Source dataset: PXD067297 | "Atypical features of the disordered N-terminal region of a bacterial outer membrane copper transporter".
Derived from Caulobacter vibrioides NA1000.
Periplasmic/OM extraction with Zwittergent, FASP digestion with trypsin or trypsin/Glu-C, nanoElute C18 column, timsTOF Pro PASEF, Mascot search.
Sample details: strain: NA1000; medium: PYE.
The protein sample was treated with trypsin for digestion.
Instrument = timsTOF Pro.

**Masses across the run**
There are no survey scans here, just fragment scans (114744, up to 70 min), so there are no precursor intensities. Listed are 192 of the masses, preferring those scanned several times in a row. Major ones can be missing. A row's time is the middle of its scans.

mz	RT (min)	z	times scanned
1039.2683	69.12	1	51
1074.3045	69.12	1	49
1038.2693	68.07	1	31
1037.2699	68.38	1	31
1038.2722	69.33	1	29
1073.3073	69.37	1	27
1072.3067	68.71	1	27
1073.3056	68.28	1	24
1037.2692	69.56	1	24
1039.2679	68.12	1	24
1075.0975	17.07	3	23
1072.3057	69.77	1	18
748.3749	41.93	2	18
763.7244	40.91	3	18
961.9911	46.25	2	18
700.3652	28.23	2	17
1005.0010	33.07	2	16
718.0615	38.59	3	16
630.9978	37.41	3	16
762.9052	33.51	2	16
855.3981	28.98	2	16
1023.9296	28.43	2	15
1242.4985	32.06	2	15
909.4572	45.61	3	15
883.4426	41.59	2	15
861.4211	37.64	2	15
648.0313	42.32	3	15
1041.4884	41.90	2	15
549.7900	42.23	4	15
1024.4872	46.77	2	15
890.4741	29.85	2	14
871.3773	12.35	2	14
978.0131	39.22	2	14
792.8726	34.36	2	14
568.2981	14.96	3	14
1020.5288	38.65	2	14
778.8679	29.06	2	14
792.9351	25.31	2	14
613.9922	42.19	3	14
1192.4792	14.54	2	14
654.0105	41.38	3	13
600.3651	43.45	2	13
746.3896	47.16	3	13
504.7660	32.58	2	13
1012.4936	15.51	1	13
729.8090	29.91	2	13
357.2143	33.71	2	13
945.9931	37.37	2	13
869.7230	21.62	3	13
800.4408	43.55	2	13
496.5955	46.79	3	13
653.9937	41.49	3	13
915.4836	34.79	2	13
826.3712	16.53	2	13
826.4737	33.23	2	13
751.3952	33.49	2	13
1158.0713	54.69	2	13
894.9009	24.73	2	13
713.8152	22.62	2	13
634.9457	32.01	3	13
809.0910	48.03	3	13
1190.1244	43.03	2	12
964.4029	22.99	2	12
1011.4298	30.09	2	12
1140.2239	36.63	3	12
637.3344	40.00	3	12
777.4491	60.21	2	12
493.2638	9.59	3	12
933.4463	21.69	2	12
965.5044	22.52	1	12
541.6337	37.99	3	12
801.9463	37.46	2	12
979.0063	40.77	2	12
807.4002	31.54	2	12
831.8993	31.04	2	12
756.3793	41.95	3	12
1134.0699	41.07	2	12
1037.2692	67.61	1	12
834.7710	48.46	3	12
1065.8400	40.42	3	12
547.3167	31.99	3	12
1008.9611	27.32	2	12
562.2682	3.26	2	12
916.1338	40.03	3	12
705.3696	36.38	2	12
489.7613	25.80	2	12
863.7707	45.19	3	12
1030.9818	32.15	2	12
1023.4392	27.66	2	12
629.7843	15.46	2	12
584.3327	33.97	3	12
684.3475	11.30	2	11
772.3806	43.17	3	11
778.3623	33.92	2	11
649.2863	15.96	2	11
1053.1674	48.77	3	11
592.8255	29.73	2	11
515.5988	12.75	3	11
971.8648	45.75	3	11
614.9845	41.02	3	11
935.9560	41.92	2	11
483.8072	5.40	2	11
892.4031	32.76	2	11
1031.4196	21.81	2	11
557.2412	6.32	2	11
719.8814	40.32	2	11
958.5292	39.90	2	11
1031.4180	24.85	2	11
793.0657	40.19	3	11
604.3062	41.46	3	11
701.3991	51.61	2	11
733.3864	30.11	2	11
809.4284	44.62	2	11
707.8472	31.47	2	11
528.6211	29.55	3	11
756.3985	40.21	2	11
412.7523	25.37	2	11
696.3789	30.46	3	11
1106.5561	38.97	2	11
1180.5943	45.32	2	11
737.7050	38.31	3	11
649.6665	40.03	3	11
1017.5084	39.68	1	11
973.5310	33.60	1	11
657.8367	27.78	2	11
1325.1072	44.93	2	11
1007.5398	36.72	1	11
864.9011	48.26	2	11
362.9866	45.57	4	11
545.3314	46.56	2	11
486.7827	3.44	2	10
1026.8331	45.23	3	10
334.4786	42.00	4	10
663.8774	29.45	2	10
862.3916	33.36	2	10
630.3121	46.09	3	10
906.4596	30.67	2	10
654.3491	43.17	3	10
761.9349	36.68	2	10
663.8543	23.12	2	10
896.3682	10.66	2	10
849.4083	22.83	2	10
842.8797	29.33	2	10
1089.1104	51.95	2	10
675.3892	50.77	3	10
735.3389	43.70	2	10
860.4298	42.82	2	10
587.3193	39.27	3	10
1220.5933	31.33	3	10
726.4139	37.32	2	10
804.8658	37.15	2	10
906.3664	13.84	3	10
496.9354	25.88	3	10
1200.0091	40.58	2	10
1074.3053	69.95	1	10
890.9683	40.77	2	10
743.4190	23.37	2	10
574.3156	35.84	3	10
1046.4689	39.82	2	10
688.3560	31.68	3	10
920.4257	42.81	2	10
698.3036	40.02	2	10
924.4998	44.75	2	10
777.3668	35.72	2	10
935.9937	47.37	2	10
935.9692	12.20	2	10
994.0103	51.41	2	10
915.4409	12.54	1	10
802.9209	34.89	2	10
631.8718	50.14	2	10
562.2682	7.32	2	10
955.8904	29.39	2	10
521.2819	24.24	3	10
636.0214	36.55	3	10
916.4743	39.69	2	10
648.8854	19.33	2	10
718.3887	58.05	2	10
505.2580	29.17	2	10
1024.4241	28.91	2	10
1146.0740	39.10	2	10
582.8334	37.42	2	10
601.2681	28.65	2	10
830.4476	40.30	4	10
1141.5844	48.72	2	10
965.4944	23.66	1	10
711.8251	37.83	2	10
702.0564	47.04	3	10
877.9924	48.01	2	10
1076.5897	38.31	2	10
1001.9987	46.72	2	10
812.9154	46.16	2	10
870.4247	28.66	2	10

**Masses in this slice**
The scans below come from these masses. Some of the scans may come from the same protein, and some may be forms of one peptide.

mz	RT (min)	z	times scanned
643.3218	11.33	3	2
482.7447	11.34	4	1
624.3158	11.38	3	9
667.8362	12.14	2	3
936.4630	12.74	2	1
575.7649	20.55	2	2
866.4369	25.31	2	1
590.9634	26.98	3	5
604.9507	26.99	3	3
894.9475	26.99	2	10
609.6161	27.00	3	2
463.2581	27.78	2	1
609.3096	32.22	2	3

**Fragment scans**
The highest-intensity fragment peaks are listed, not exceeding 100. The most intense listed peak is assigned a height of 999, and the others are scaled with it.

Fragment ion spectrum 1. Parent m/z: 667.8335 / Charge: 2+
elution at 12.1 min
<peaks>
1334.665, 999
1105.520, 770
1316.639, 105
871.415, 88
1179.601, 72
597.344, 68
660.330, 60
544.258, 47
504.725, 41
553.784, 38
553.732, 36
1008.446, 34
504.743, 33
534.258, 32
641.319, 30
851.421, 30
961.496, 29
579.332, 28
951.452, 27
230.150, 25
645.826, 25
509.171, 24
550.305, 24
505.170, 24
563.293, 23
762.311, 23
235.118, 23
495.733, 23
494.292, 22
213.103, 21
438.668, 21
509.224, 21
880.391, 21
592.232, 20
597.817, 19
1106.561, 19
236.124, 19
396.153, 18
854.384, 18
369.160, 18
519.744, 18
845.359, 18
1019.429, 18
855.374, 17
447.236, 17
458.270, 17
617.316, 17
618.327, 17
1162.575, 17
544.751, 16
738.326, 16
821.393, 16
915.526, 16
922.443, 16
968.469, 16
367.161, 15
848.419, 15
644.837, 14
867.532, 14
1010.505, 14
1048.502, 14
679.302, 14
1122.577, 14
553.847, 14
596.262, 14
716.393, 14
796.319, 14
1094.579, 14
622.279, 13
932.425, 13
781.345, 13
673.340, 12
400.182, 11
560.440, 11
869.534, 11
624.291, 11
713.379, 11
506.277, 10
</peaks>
Explained peaks:
| m/z | ion |
|---|---|
| 597.344 | y6 |
| 871.415 | y8 |
| 504.743 | y9²⁺ |
| 1105.520 | y10 |
| 617.316 | y11²⁺ |
| 230.150 | b2 |
| 624.291 | b5 |
| 738.326 | b6 |
| 851.421 | b7 |
| 1122.577 | b10 |
| 1179.601 | b11 |
| 579.332 | y6-H2O |
| 854.384 | y8-NH3 |
| 495.733 | y9-H2O²⁺ |
| 544.258 | y10-H2O²⁺ |
| 544.751 | y10-NH3²⁺ |
| 447.236 | b4-NH3 |
| 1162.575 | b11-NH3 |
| 1094.579 | a10 |
| 1334.665 | parent |
| 622.279 | internal-PHC(cam)NI |
| 679.302 | internal-PHC(cam)NIG |
Peptide: TKPHC(cam)NIGTIGH
Confidence: confident
Source protein: Elongation factor Tu (tufA, Q99QM0)

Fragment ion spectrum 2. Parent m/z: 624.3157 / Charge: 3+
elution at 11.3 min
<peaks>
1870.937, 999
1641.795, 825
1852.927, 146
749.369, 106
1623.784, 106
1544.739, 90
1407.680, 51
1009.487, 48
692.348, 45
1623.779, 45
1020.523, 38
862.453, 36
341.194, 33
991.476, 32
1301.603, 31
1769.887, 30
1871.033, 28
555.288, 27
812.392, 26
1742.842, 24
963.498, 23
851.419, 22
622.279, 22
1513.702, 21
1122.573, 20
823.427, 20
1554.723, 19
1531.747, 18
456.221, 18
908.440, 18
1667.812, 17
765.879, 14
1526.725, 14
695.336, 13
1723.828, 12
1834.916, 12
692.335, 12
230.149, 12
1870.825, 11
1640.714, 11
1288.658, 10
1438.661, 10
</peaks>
Against scan 1, the neutral mass is about 536.27 Da heavier. Recurring here: that scan's b2, b7 and b10. Moved by the same mass: that scan's y8 to 1407.680 (y13 here), y10 to 1641.795 (y15 here).
Explained peaks:
| m/z | ion |
|---|---|
| 341.194 | y3 |
| 456.221 | y4 |
| 555.288 | y5 |
| 692.348 | y6 |
| 749.369 | y7 |
| 862.453 | y8 |
| 963.498 | y9 |
| 1020.523 | y10 |
| 1407.680 | y13 |
| 1544.739 | y14 |
| 1641.795 | y15 |
| 1769.887 | y16 |
| 230.149 | b2 |
| 851.419 | b7 |
| 908.440 | b8 |
| 1009.487 | b9 |
| 1122.573 | b10 |
| 765.879 | b14²⁺ |
| 1667.812 | b15 |
| 695.336 | y13-H2O²⁺ |
| 1526.725 | y14-H2O |
| 1623.779 | y15-H2O |
| 812.392 | y15-H2O²⁺ |
| 991.476 | b9-H2O |
| 823.427 | a7 |
| 1870.937 | parent |
| 622.279 | internal-PHC(cam)NI |
Peptide: TKPHC(cam)NIGTIGHVDHGK
Confidence: confident
Source protein: Elongation factor Tu (tufA, Q99QM0)

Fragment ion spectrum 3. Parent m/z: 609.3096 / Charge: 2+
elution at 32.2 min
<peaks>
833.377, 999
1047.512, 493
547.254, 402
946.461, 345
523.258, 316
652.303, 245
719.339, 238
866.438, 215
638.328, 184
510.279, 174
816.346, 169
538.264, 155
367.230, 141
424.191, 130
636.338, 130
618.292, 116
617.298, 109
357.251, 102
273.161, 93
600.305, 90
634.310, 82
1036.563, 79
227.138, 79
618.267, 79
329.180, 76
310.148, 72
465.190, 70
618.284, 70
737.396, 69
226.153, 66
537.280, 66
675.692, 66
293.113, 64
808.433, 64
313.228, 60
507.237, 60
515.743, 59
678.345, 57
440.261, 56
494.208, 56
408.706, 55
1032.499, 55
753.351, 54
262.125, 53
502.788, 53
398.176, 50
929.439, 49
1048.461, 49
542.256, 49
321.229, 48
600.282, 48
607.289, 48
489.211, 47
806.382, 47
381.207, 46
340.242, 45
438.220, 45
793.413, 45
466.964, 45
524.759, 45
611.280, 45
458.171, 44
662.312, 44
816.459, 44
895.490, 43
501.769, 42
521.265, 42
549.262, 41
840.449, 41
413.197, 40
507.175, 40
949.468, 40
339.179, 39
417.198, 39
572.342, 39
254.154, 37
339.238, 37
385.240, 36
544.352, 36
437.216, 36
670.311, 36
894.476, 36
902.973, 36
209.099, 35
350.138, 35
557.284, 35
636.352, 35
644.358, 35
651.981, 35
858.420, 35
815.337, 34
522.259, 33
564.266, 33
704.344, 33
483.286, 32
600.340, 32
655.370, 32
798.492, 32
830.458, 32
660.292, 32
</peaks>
Explained peaks:
| m/z | ion |
|---|---|
| 547.254 | y4 |
| 618.292 | y5 |
| 719.339 | y6 |
| 833.377 | y7 |
| 417.198 | y7²⁺ |
| 946.461 | y8 |
| 1047.512 | y9 |
| 385.240 | b4 |
| 600.340 | b6 |
| 808.433 | b8 |
| 293.113 | y2-H2O |
| 600.282 | y5-H2O |
| 816.346 | y7-NH3 |
| 929.439 | y8-NH3 |
| 515.743 | y9-NH3²⁺ |
| 254.154 | b3-H2O |
| 367.230 | b4-H2O |
| 357.251 | a4 |
| 572.342 | a6 |
| 600.305 | parent-H2O²⁺ |
| 437.216 | internal-AHVE |
Peptide: GITINTAHVEY
Confidence: confident
Source protein: Elongation factor Tu (tufA, Q99QM0)

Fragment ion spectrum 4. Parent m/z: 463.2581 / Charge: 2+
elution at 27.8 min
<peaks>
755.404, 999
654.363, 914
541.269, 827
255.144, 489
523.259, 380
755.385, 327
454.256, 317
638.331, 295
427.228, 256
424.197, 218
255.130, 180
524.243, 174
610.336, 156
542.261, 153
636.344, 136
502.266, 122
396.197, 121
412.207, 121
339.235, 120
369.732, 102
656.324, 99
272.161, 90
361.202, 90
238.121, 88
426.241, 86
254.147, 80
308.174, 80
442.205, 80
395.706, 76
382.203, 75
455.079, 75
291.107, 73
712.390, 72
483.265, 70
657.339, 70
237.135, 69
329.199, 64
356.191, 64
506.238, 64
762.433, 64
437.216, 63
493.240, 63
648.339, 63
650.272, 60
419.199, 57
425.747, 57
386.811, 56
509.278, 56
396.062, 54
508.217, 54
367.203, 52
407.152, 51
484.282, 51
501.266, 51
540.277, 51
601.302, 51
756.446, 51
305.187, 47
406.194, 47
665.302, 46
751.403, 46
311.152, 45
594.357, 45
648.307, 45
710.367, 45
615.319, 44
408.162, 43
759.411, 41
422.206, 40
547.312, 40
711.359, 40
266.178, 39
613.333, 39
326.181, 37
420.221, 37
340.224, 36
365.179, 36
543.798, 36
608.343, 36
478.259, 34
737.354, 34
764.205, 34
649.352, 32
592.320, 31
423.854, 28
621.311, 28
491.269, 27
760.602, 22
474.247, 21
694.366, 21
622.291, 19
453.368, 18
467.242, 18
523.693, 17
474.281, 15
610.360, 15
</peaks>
Against scan 3, the neutral mass is about 292.10 Da lighter. Moved by the same mass: that scan's y4 to 255.144 (y2 here), y5 to 326.181 (y3 here), y6 to 427.228 (y4 here), y7 to 541.269 (y5 here), y8 to 654.363 (y6 here).
Explained peaks:
| m/z | ion |
|---|---|
| 255.144 | y2 |
| 326.181 | y3 |
| 427.228 | y4 |
| 541.269 | y5 |
| 654.363 | y6 |
| 755.404 | y7 |
| 272.161 | b3 |
| 237.135 | y2-H2O |
| 308.174 | y3-H2O |
| 523.259 | y5-H2O |
| 524.243 | y5-NH3 |
| 636.344 | y6-H2O |
| 425.747 | y8-H2O²⁺ |
| 426.241 | y8-NH3²⁺ |
| 254.147 | b3-H2O |
| 454.256 | parent-H2O²⁺ |
Peptide: GITINTAHV
Confidence: confident
Source protein: Elongation factor Tu (tufA, Q99QM0)

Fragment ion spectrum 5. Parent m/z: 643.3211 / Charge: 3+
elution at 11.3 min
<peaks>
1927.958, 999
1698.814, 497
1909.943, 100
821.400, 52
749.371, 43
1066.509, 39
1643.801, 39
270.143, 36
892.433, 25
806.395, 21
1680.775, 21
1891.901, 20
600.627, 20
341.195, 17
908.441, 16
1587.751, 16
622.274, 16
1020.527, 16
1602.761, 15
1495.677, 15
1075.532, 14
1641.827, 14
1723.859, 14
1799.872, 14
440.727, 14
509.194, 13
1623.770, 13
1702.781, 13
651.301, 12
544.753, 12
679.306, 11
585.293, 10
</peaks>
Explained peaks:
| m/z | ion |
|---|---|
| 341.195 | y3 |
| 749.371 | y7 |
| 1020.527 | y10 |
| 821.400 | y15²⁺ |
| 908.441 | b7 |
| 1066.509 | b9 |
| 1587.751 | b14 |
| 1623.770 | y15-H2O |
| 270.143 | b2-NH3 |
| 1927.958 | parent |
Peptide: TK(cam)PHC(cam)NIGTIGHVDHGK
Confidence: unlikely
Source protein: Elongation factor Tu (tufA, Q99QM0), if the peptide is right

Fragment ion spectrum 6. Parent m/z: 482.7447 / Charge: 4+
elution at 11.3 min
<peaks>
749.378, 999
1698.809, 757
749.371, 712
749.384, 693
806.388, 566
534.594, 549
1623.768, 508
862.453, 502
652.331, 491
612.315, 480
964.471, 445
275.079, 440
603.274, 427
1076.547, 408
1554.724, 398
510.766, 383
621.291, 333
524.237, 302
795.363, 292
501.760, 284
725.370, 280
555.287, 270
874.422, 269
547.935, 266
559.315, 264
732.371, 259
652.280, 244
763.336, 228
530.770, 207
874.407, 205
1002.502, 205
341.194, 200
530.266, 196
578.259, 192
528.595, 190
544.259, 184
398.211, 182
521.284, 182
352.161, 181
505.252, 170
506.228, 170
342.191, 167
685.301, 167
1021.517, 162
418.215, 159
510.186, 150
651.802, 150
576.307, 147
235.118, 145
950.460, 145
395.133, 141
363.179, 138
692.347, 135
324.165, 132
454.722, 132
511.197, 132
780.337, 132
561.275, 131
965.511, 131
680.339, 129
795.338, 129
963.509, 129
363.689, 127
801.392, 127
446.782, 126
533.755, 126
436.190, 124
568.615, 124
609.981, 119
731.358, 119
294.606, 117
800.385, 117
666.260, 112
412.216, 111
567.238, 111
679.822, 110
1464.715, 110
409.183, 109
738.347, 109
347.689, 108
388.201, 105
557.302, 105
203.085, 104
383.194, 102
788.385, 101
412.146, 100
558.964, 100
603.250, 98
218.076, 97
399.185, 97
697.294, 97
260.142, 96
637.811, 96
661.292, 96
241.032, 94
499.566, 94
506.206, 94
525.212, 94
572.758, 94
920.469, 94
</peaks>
Explained peaks:
| m/z | ion |
|---|---|
| 341.194 | y3 |
| 555.287 | y5 |
| 692.347 | y6 |
| 749.371 | y7 |
| 862.453 | y8 |
| 963.509 | y9 |
| 510.766 | y10²⁺ |
| 547.935 | y15³⁺ |
| 521.284 | b4 |
| 795.363 | b6 |
| 454.722 | b7²⁺ |
| 533.755 | b9²⁺ |
| 324.165 | y3-NH3 |
| 731.358 | y7-H2O |
| 1002.502 | y10-H2O |
| 501.760 | y10-H2O²⁺ |
| 1623.768 | y15-H2O |
| 352.161 | internal-HVD |
| 409.183 | internal-GHVD |
Peptide: TK(cam)PHC(cam)NIGTIGHVDHGK
Confidence: unlikely
Other possibilities: TKPH(cam)C(cam)NIGTIGHVDHGK (unlikely); (cam)-TKPHC(cam)NIGTIGHVDHGK (unlikely)
Source protein: Elongation factor Tu (tufA, Q99QM0), if the peptide is right

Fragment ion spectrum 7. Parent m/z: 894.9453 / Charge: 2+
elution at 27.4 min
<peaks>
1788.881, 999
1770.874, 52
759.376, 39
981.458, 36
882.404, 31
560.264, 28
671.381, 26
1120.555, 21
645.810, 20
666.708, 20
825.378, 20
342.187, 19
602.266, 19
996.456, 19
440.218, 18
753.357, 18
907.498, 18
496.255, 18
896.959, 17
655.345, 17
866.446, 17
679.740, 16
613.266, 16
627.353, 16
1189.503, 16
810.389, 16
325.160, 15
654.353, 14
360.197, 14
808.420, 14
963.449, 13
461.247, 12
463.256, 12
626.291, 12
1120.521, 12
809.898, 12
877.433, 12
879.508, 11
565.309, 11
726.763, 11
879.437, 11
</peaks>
Explained peaks:
| m/z | ion |
|---|---|
| 360.197 | y3 |
| 461.247 | y4 |
| 753.357 | y6 |
| 882.404 | y7 |
| 981.458 | y8 |
| 645.810 | y11²⁺ |
| 759.376 | y13²⁺ |
| 809.898 | y14²⁺ |
| 866.446 | y15²⁺ |
| 671.381 | b7 |
| 808.420 | b8 |
| 907.498 | b9 |
| 342.187 | y3-H2O |
| 963.449 | y8-H2O |
| 654.353 | b7-NH3 |
| 879.508 | a9 |
Peptide: GITINTAHVEYETANR
Confidence: confident
Source protein: Elongation factor Tu (tufA, Q99QM0)

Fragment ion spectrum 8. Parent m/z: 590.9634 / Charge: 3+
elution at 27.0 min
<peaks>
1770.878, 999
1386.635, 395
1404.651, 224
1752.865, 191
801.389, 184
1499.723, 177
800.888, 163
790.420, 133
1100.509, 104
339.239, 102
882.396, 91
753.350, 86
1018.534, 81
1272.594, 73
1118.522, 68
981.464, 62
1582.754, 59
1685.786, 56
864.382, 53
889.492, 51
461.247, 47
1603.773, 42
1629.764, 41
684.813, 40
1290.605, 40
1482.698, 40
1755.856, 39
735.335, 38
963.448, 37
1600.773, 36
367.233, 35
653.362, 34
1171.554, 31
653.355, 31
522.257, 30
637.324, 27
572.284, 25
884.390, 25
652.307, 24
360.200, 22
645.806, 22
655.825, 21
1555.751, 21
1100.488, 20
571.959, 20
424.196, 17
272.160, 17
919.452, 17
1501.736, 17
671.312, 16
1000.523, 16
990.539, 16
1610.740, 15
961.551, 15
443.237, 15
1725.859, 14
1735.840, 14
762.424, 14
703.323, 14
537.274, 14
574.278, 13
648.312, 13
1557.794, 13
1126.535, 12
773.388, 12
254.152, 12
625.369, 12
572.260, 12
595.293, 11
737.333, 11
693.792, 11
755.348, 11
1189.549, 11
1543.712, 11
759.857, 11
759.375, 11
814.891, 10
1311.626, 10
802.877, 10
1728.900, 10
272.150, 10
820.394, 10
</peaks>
Against scan 7, this peptide measures about 18.01 Da lighter. Shared peaks include that scan's y3, y4, y6, y7, y8, y11²⁺ and y13²⁺. Shifted by that mass, divided by the ion's charge: scan 7's b7 to 653.362, b8 to 790.420, b9 to 889.492, y14²⁺ to 800.888.
Explained peaks:
| m/z | ion |
|---|---|
| 360.200 | y3 |
| 461.247 | y4 |
| 753.350 | y6 |
| 882.396 | y7 |
| 981.464 | y8 |
| 1118.522 | y9 |
| 1189.549 | y10 |
| 1290.605 | y11 |
| 645.806 | y11²⁺ |
| 1404.651 | y12 |
| 759.375 | y13²⁺ |
| 1600.773 | y14 |
| 800.888 | y14²⁺ |
| 571.959 | y15³⁺ |
| 254.152 | b3 |
| 367.233 | b4 |
| 653.362 | b7 |
| 790.420 | b8 |
| 889.492 | b9 |
| 1018.534 | b10 |
| 655.825 | b12²⁺ |
| 443.237 | y4-H2O |
| 572.284 | y5-H2O |
| 735.335 | y6-H2O |
| 864.382 | y7-H2O |
| 963.448 | y8-H2O |
| 1100.509 | y9-H2O |
| 1171.554 | y10-H2O |
| 1272.594 | y11-H2O |
| 1386.635 | y12-H2O |
| 1499.723 | y13-H2O |
| 1582.754 | y14-H2O |
| 773.388 | b8-NH3 |
| 1000.523 | b10-H2O |
| 339.239 | a4 |
| 625.369 | a7 |
| 762.424 | a8 |
| 990.539 | a10 |
| 1770.878 | parent |
| 424.196 | internal-NTAH |
| 801.389 | y14²⁺ 13C |
Peptide: GIT(-h2o)INTAHVEYETANR
Confidence: likely
Source protein: Elongation factor Tu (tufA, Q99QM0), if the peptide is right

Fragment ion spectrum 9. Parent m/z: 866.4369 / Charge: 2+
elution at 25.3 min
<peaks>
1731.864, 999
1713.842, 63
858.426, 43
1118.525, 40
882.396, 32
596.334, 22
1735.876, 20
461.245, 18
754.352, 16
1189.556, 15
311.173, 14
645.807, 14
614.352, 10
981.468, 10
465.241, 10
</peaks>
Against scan 7, the neutral mass is about 57.02 Da lighter. Shared peaks include that scan's y4, y7, y8 and y11²⁺. Moved by the same mass: scan 7's b7 to 614.352 (b6 here).
Explained peaks:
| m/z | ion |
|---|---|
| 461.245 | y4 |
| 882.396 | y7 |
| 981.468 | y8 |
| 1118.525 | y9 |
| 1189.556 | y10 |
| 645.807 | y11²⁺ |
| 614.352 | b6 |
| 1731.864 | parent |
Peptide: ITINTAHVEYETANR
Confidence: probable
Source protein: Elongation factor Tu (tufA, Q99QM0)

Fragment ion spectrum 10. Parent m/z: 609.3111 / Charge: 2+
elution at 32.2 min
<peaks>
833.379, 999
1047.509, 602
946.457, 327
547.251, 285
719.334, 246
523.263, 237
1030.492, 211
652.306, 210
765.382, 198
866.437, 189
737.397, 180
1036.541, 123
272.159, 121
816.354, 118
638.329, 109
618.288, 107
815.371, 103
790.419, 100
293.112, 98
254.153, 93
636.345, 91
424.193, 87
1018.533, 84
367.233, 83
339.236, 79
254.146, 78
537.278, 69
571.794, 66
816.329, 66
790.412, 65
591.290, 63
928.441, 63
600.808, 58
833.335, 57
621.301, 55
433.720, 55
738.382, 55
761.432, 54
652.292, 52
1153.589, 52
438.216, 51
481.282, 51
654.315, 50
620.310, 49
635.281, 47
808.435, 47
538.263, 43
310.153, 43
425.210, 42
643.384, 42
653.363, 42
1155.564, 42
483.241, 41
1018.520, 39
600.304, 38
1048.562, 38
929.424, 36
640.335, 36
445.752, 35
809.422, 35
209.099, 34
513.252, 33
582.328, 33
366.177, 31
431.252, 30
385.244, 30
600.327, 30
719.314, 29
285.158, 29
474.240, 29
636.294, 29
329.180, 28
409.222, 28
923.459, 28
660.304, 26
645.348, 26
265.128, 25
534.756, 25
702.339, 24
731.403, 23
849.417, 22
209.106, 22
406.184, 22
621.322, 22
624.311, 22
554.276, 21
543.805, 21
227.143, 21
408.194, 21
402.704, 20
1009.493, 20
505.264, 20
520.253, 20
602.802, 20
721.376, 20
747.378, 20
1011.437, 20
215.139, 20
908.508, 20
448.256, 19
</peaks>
The same precursor as scan 3 and at about the same time. The peaks in common include scan 3's b4, b8, y4, y5, y6, y7, y8 and y9.
Explained peaks:
| m/z | ion |
|---|---|
| 547.251 | y4 |
| 618.288 | y5 |
| 719.334 | y6 |
| 833.379 | y7 |
| 946.457 | y8 |
| 1047.509 | y9 |
| 272.159 | b3 |
| 385.244 | b4 |
| 808.435 | b8 |
| 1036.541 | b10 |
| 293.112 | y2-H2O |
| 815.371 | y7-H2O |
| 816.354 | y7-NH3 |
| 571.794 | y10-H2O²⁺ |
| 254.153 | b3-H2O |
| 367.233 | b4-H2O |
| 582.328 | b6-H2O |
| 653.363 | b7-H2O |
| 790.419 | b8-H2O |
| 1018.533 | b10-H2O |
| 600.304 | parent-H2O²⁺ |
| 215.139 | internal-IT |
| 310.153 | internal-TAH |
| 329.180 | internal-TIN |
| 366.177 | internal-HVE |
| 409.222 | internal-TAHV |
| 424.193 | internal-NTAH |
Peptide: GITINTAHVEY
Confidence: confident
Source protein: Elongation factor Tu (tufA, Q99QM0)

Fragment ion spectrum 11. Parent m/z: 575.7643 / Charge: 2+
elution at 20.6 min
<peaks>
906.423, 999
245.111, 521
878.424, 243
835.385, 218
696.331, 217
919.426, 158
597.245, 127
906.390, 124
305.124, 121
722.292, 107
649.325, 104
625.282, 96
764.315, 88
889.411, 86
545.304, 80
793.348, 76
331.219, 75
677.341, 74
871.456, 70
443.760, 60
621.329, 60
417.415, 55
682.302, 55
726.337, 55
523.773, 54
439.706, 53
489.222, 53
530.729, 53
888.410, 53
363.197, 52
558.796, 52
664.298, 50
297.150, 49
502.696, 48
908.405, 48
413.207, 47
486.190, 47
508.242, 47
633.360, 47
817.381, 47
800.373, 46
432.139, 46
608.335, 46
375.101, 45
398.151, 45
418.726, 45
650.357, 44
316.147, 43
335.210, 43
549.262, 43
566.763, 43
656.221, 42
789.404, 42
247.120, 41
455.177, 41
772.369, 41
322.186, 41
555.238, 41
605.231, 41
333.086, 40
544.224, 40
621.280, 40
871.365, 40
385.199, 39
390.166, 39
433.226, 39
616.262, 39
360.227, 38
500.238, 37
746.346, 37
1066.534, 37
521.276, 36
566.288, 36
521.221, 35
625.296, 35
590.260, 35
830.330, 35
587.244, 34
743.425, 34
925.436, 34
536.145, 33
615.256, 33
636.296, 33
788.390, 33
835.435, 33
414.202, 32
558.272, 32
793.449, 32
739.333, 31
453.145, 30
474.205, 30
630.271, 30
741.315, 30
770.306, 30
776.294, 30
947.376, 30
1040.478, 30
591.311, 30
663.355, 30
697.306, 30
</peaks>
Explained peaks:
| m/z | ion |
|---|---|
| 245.111 | y2 |
| 316.147 | y3 |
| 649.325 | b5 |
| 835.385 | b7 |
| 906.423 | b8 |
| 726.337 | y7-H2O |
| 390.166 | b3-NH3 |
| 746.346 | b6-H2O |
| 817.381 | b7-H2O |
| 888.410 | b8-H2O |
| 889.411 | b8-NH3 |
| 621.329 | a5 |
| 878.424 | a8 |
| 566.763 | parent-H2O²⁺ |
| 521.221 | internal-YDEI |
Peptide: KYDEIDAAPE
Confidence: unlikely
Source protein: Elongation factor Tu (tufA, Q99QM0), if the peptide is right

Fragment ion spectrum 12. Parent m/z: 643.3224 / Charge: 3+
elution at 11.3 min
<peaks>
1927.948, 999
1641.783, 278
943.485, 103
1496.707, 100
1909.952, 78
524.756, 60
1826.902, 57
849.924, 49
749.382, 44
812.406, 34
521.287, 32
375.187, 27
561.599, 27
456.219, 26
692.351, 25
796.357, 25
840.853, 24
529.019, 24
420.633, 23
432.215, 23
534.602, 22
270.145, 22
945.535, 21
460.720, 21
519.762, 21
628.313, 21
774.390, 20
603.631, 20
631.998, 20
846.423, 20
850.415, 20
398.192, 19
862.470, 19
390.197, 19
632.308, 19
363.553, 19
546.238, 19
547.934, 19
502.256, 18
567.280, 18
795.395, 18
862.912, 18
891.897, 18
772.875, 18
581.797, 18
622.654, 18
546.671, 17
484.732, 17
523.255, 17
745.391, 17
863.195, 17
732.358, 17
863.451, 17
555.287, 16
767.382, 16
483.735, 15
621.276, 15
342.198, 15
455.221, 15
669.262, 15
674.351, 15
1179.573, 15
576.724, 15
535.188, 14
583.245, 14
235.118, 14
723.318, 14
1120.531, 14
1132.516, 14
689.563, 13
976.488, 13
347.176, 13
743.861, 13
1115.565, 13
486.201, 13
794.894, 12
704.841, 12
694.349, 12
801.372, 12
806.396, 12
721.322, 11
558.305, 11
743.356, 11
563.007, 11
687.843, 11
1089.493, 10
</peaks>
Against scan 2, the neutral mass is about 57.02 Da heavier. Recurring here: scan 2's y4, y5, y6, y7 and y15. Moved by the same mass: scan 2's b10 to 1179.573, y16 to 1826.902.
Explained peaks:
| m/z | ion |
|---|---|
| 456.219 | y4 |
| 555.287 | y5 |
| 692.351 | y6 |
| 749.382 | y7 |
| 375.187 | y7²⁺ |
| 772.875 | y14²⁺ |
| 1641.783 | y15 |
| 547.934 | y15³⁺ |
| 1826.902 | y16 |
| 521.287 | b4 |
| 1179.573 | b10 |
| 862.912 | b15²⁺ |
| 502.256 | y10-NH3²⁺ |
| 558.305 | y11-H2O²⁺ |
| 812.406 | y15-H2O²⁺ |
| 270.145 | b2-NH3 |
| 524.756 | b9-H2O²⁺ |
| 581.797 | b10-NH3²⁺ |
| 1927.948 | parent |
Peptide: TK(cam)PHC(cam)NIGTIGHVDHGK
Confidence: possible
Other possibilities: (cam)-TKPHC(cam)NIGTIGHVDHGK (unlikely)
Source protein: Elongation factor Tu (tufA, Q99QM0), if the peptide is right

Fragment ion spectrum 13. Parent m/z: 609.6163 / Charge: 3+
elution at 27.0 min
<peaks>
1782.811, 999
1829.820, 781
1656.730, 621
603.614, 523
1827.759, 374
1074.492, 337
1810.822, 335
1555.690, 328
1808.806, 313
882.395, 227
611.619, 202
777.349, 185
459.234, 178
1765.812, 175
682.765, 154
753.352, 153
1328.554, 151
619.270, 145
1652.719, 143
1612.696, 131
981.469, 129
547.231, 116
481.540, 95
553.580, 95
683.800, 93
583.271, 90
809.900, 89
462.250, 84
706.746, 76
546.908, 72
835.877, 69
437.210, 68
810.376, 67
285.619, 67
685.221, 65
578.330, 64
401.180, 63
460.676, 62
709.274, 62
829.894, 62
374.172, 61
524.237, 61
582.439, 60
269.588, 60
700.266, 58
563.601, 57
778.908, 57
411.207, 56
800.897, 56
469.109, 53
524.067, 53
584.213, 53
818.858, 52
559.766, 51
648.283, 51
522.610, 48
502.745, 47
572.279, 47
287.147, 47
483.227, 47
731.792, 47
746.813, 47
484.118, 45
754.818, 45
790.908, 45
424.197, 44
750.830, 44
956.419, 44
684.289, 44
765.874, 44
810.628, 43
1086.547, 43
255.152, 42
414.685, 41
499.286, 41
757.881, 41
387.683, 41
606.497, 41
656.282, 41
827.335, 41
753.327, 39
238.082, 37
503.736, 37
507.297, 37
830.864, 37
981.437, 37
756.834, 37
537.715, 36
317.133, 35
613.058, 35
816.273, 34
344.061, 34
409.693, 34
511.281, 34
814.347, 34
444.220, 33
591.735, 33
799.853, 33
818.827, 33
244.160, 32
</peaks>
Explained peaks: -
Peptide: unknown

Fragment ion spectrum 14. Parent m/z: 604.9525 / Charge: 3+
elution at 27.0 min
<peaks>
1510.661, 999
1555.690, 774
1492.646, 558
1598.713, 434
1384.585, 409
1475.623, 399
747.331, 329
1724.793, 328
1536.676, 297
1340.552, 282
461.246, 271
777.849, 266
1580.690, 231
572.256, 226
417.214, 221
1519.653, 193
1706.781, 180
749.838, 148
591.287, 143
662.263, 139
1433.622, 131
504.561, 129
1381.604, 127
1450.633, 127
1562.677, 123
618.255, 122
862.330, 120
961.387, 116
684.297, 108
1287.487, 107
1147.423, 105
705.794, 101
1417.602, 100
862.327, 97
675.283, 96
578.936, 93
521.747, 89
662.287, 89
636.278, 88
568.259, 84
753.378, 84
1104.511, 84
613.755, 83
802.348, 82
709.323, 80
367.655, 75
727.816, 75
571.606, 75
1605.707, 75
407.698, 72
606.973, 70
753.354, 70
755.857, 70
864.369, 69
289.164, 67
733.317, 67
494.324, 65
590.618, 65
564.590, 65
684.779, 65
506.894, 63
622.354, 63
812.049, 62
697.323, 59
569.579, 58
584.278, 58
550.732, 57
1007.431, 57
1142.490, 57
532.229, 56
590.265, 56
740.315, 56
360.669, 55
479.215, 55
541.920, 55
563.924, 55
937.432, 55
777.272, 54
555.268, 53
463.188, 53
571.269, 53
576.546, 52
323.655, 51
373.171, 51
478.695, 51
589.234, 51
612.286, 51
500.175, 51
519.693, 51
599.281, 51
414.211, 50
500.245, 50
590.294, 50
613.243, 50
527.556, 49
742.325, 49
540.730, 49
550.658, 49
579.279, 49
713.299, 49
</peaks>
Explained peaks:
| m/z | ion |
|---|---|
| 289.164 | y2 |
| 461.246 | y4 |
| 590.294 | y5 |
| 753.354 | y6 |
| 1142.490 | y9 |
| 612.286 | b11²⁺ |
| 705.794 | y12-H2O²⁺ |
| 521.747 | b10-H2O²⁺ |
| 599.281 | parent-NH3³⁺ |
Peptide: GITINTAHVEYETANR + an aluminium ion in place of three protons (+23.958 Da) (site open)
Confidence: possible
Source protein: Elongation factor Tu (tufA, Q99QM0), if the peptide is right

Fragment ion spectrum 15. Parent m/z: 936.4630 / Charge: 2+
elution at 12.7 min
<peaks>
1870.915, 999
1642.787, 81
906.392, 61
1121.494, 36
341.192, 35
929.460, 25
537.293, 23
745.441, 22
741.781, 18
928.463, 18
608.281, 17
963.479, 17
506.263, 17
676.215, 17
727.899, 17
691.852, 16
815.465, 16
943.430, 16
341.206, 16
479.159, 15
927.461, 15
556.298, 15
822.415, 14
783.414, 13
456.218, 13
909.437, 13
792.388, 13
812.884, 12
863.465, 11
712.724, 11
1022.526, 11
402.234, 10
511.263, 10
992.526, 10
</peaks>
Relative to scan 2, the neutral mass is about 0.99 Da heavier. Recurring here: that scan's y3 and y4. Shifted by that mass: scan 2's b8 to 909.437, y15 to 1642.787.
Explained peaks:
| m/z | ion |
|---|---|
| 341.192 | y3 |
| 456.218 | y4 |
| 1642.787 | y15 |
| 909.437 | b8 |
| 812.884 | y15-H2O²⁺ |
| 927.461 | parent-H2O²⁺ |
Peptide: TKPHC(cam)N(deam)IGTIGHVDHGK
Confidence: possible
Source protein: Elongation factor Tu (tufA, Q99QM0), if the peptide is right

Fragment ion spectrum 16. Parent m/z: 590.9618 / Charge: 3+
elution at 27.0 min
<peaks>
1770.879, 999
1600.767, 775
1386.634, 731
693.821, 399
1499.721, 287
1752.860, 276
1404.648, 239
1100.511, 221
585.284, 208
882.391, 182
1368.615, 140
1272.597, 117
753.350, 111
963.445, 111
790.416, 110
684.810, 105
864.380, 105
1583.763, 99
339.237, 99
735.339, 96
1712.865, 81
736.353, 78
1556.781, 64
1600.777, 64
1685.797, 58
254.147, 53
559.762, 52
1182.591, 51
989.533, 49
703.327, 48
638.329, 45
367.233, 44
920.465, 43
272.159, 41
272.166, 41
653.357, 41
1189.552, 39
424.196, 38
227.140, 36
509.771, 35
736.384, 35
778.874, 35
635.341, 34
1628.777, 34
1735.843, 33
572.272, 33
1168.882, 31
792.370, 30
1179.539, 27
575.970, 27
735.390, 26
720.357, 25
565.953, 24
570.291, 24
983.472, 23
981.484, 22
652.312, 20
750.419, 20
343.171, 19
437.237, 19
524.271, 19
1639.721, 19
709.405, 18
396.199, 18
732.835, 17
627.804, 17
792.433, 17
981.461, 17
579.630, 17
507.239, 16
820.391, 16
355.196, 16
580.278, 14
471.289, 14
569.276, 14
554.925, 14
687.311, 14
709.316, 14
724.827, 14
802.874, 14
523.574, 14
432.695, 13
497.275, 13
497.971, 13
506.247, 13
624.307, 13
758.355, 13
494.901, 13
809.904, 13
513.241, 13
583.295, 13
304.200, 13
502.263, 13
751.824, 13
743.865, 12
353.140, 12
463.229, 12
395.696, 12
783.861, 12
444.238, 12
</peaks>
Relative to scan 7, the neutral mass is about 18.01 Da lighter. Recurring here: scan 7's y6, y7 and y8. Shifted by that mass: that scan's b7 to 653.357, b8 to 790.416.
Explained peaks:
| m/z | ion |
|---|---|
| 753.350 | y6 |
| 882.391 | y7 |
| 981.461 | y8 |
| 559.762 | y9²⁺ |
| 1189.552 | y10 |
| 1272.597 | y11 |
| 1386.634 | y12 |
| 693.821 | y12²⁺ |
| 1499.721 | y13 |
| 1600.767 | y14 |
| 272.159 | b3 |
| 653.357 | b7 |
| 790.416 | b8 |
| 509.771 | b10²⁺ |
| 343.171 | y3-NH3 |
| 572.272 | y5-H2O |
| 735.339 | y6-H2O |
| 864.380 | y7-H2O |
| 432.695 | y7-H2O²⁺ |
| 963.445 | y8-H2O |
| 1100.511 | y9-H2O |
| 1368.615 | y12-H2O |
| 684.810 | y12-H2O²⁺ |
| 792.370 | y14-NH3²⁺ |
| 254.147 | b3-H2O |
| 367.233 | b4-H2O |
| 585.284 | parent-NH3³⁺ |
| 1770.879 | parent |
Peptide: GITINT(-h2o)AHVEYETANR
Confidence: probable
Source protein: Elongation factor Tu (tufA, Q99QM0)

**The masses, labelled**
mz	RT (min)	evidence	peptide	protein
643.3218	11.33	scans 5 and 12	TK(cam)PHC(cam)NIGTIGHVDHGK (uncertain)	tufA, if the peptide is right
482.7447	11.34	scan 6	TK(cam)PHC(cam)NIGTIGHVDHGK (only a guess)	tufA, if the peptide is right
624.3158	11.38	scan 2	TKPHC(cam)NIGTIGHVDHGK	tufA
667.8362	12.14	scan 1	TKPHC(cam)NIGTIGH	tufA
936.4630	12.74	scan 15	TKPHC(cam)N(deam)IGTIGHVDHGK (uncertain)	tufA, if the peptide is right
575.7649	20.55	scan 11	KYDEIDAAPE (only a guess)	tufA, if the peptide is right
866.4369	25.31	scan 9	ITINTAHVEYETANR	tufA
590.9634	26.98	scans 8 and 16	GITINT(-h2o)AHVEYETANR	tufA
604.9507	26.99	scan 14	GITINTAHVEYETANR and an aluminium ion in place of three protons (+23.958 Da), position not fixed by the fragments (only a guess)	tufA, if the peptide is right
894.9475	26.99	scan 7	GITINTAHVEYETANR	tufA
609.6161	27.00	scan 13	not assigned	-
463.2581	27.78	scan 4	GITINTAHV	tufA
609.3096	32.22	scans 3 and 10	GITINTAHVEY	tufA

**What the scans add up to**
- Scans 1, 2, 3, 4, 7, 9, 10 and 16: 6 peptides of Elongation factor Tu (tufA, Q99QM0). These scans cover residues 9-25 and 60-75 of its 396 residues. Scans 5, 6, 8, 11, 12, 14 and 15 may belong here too.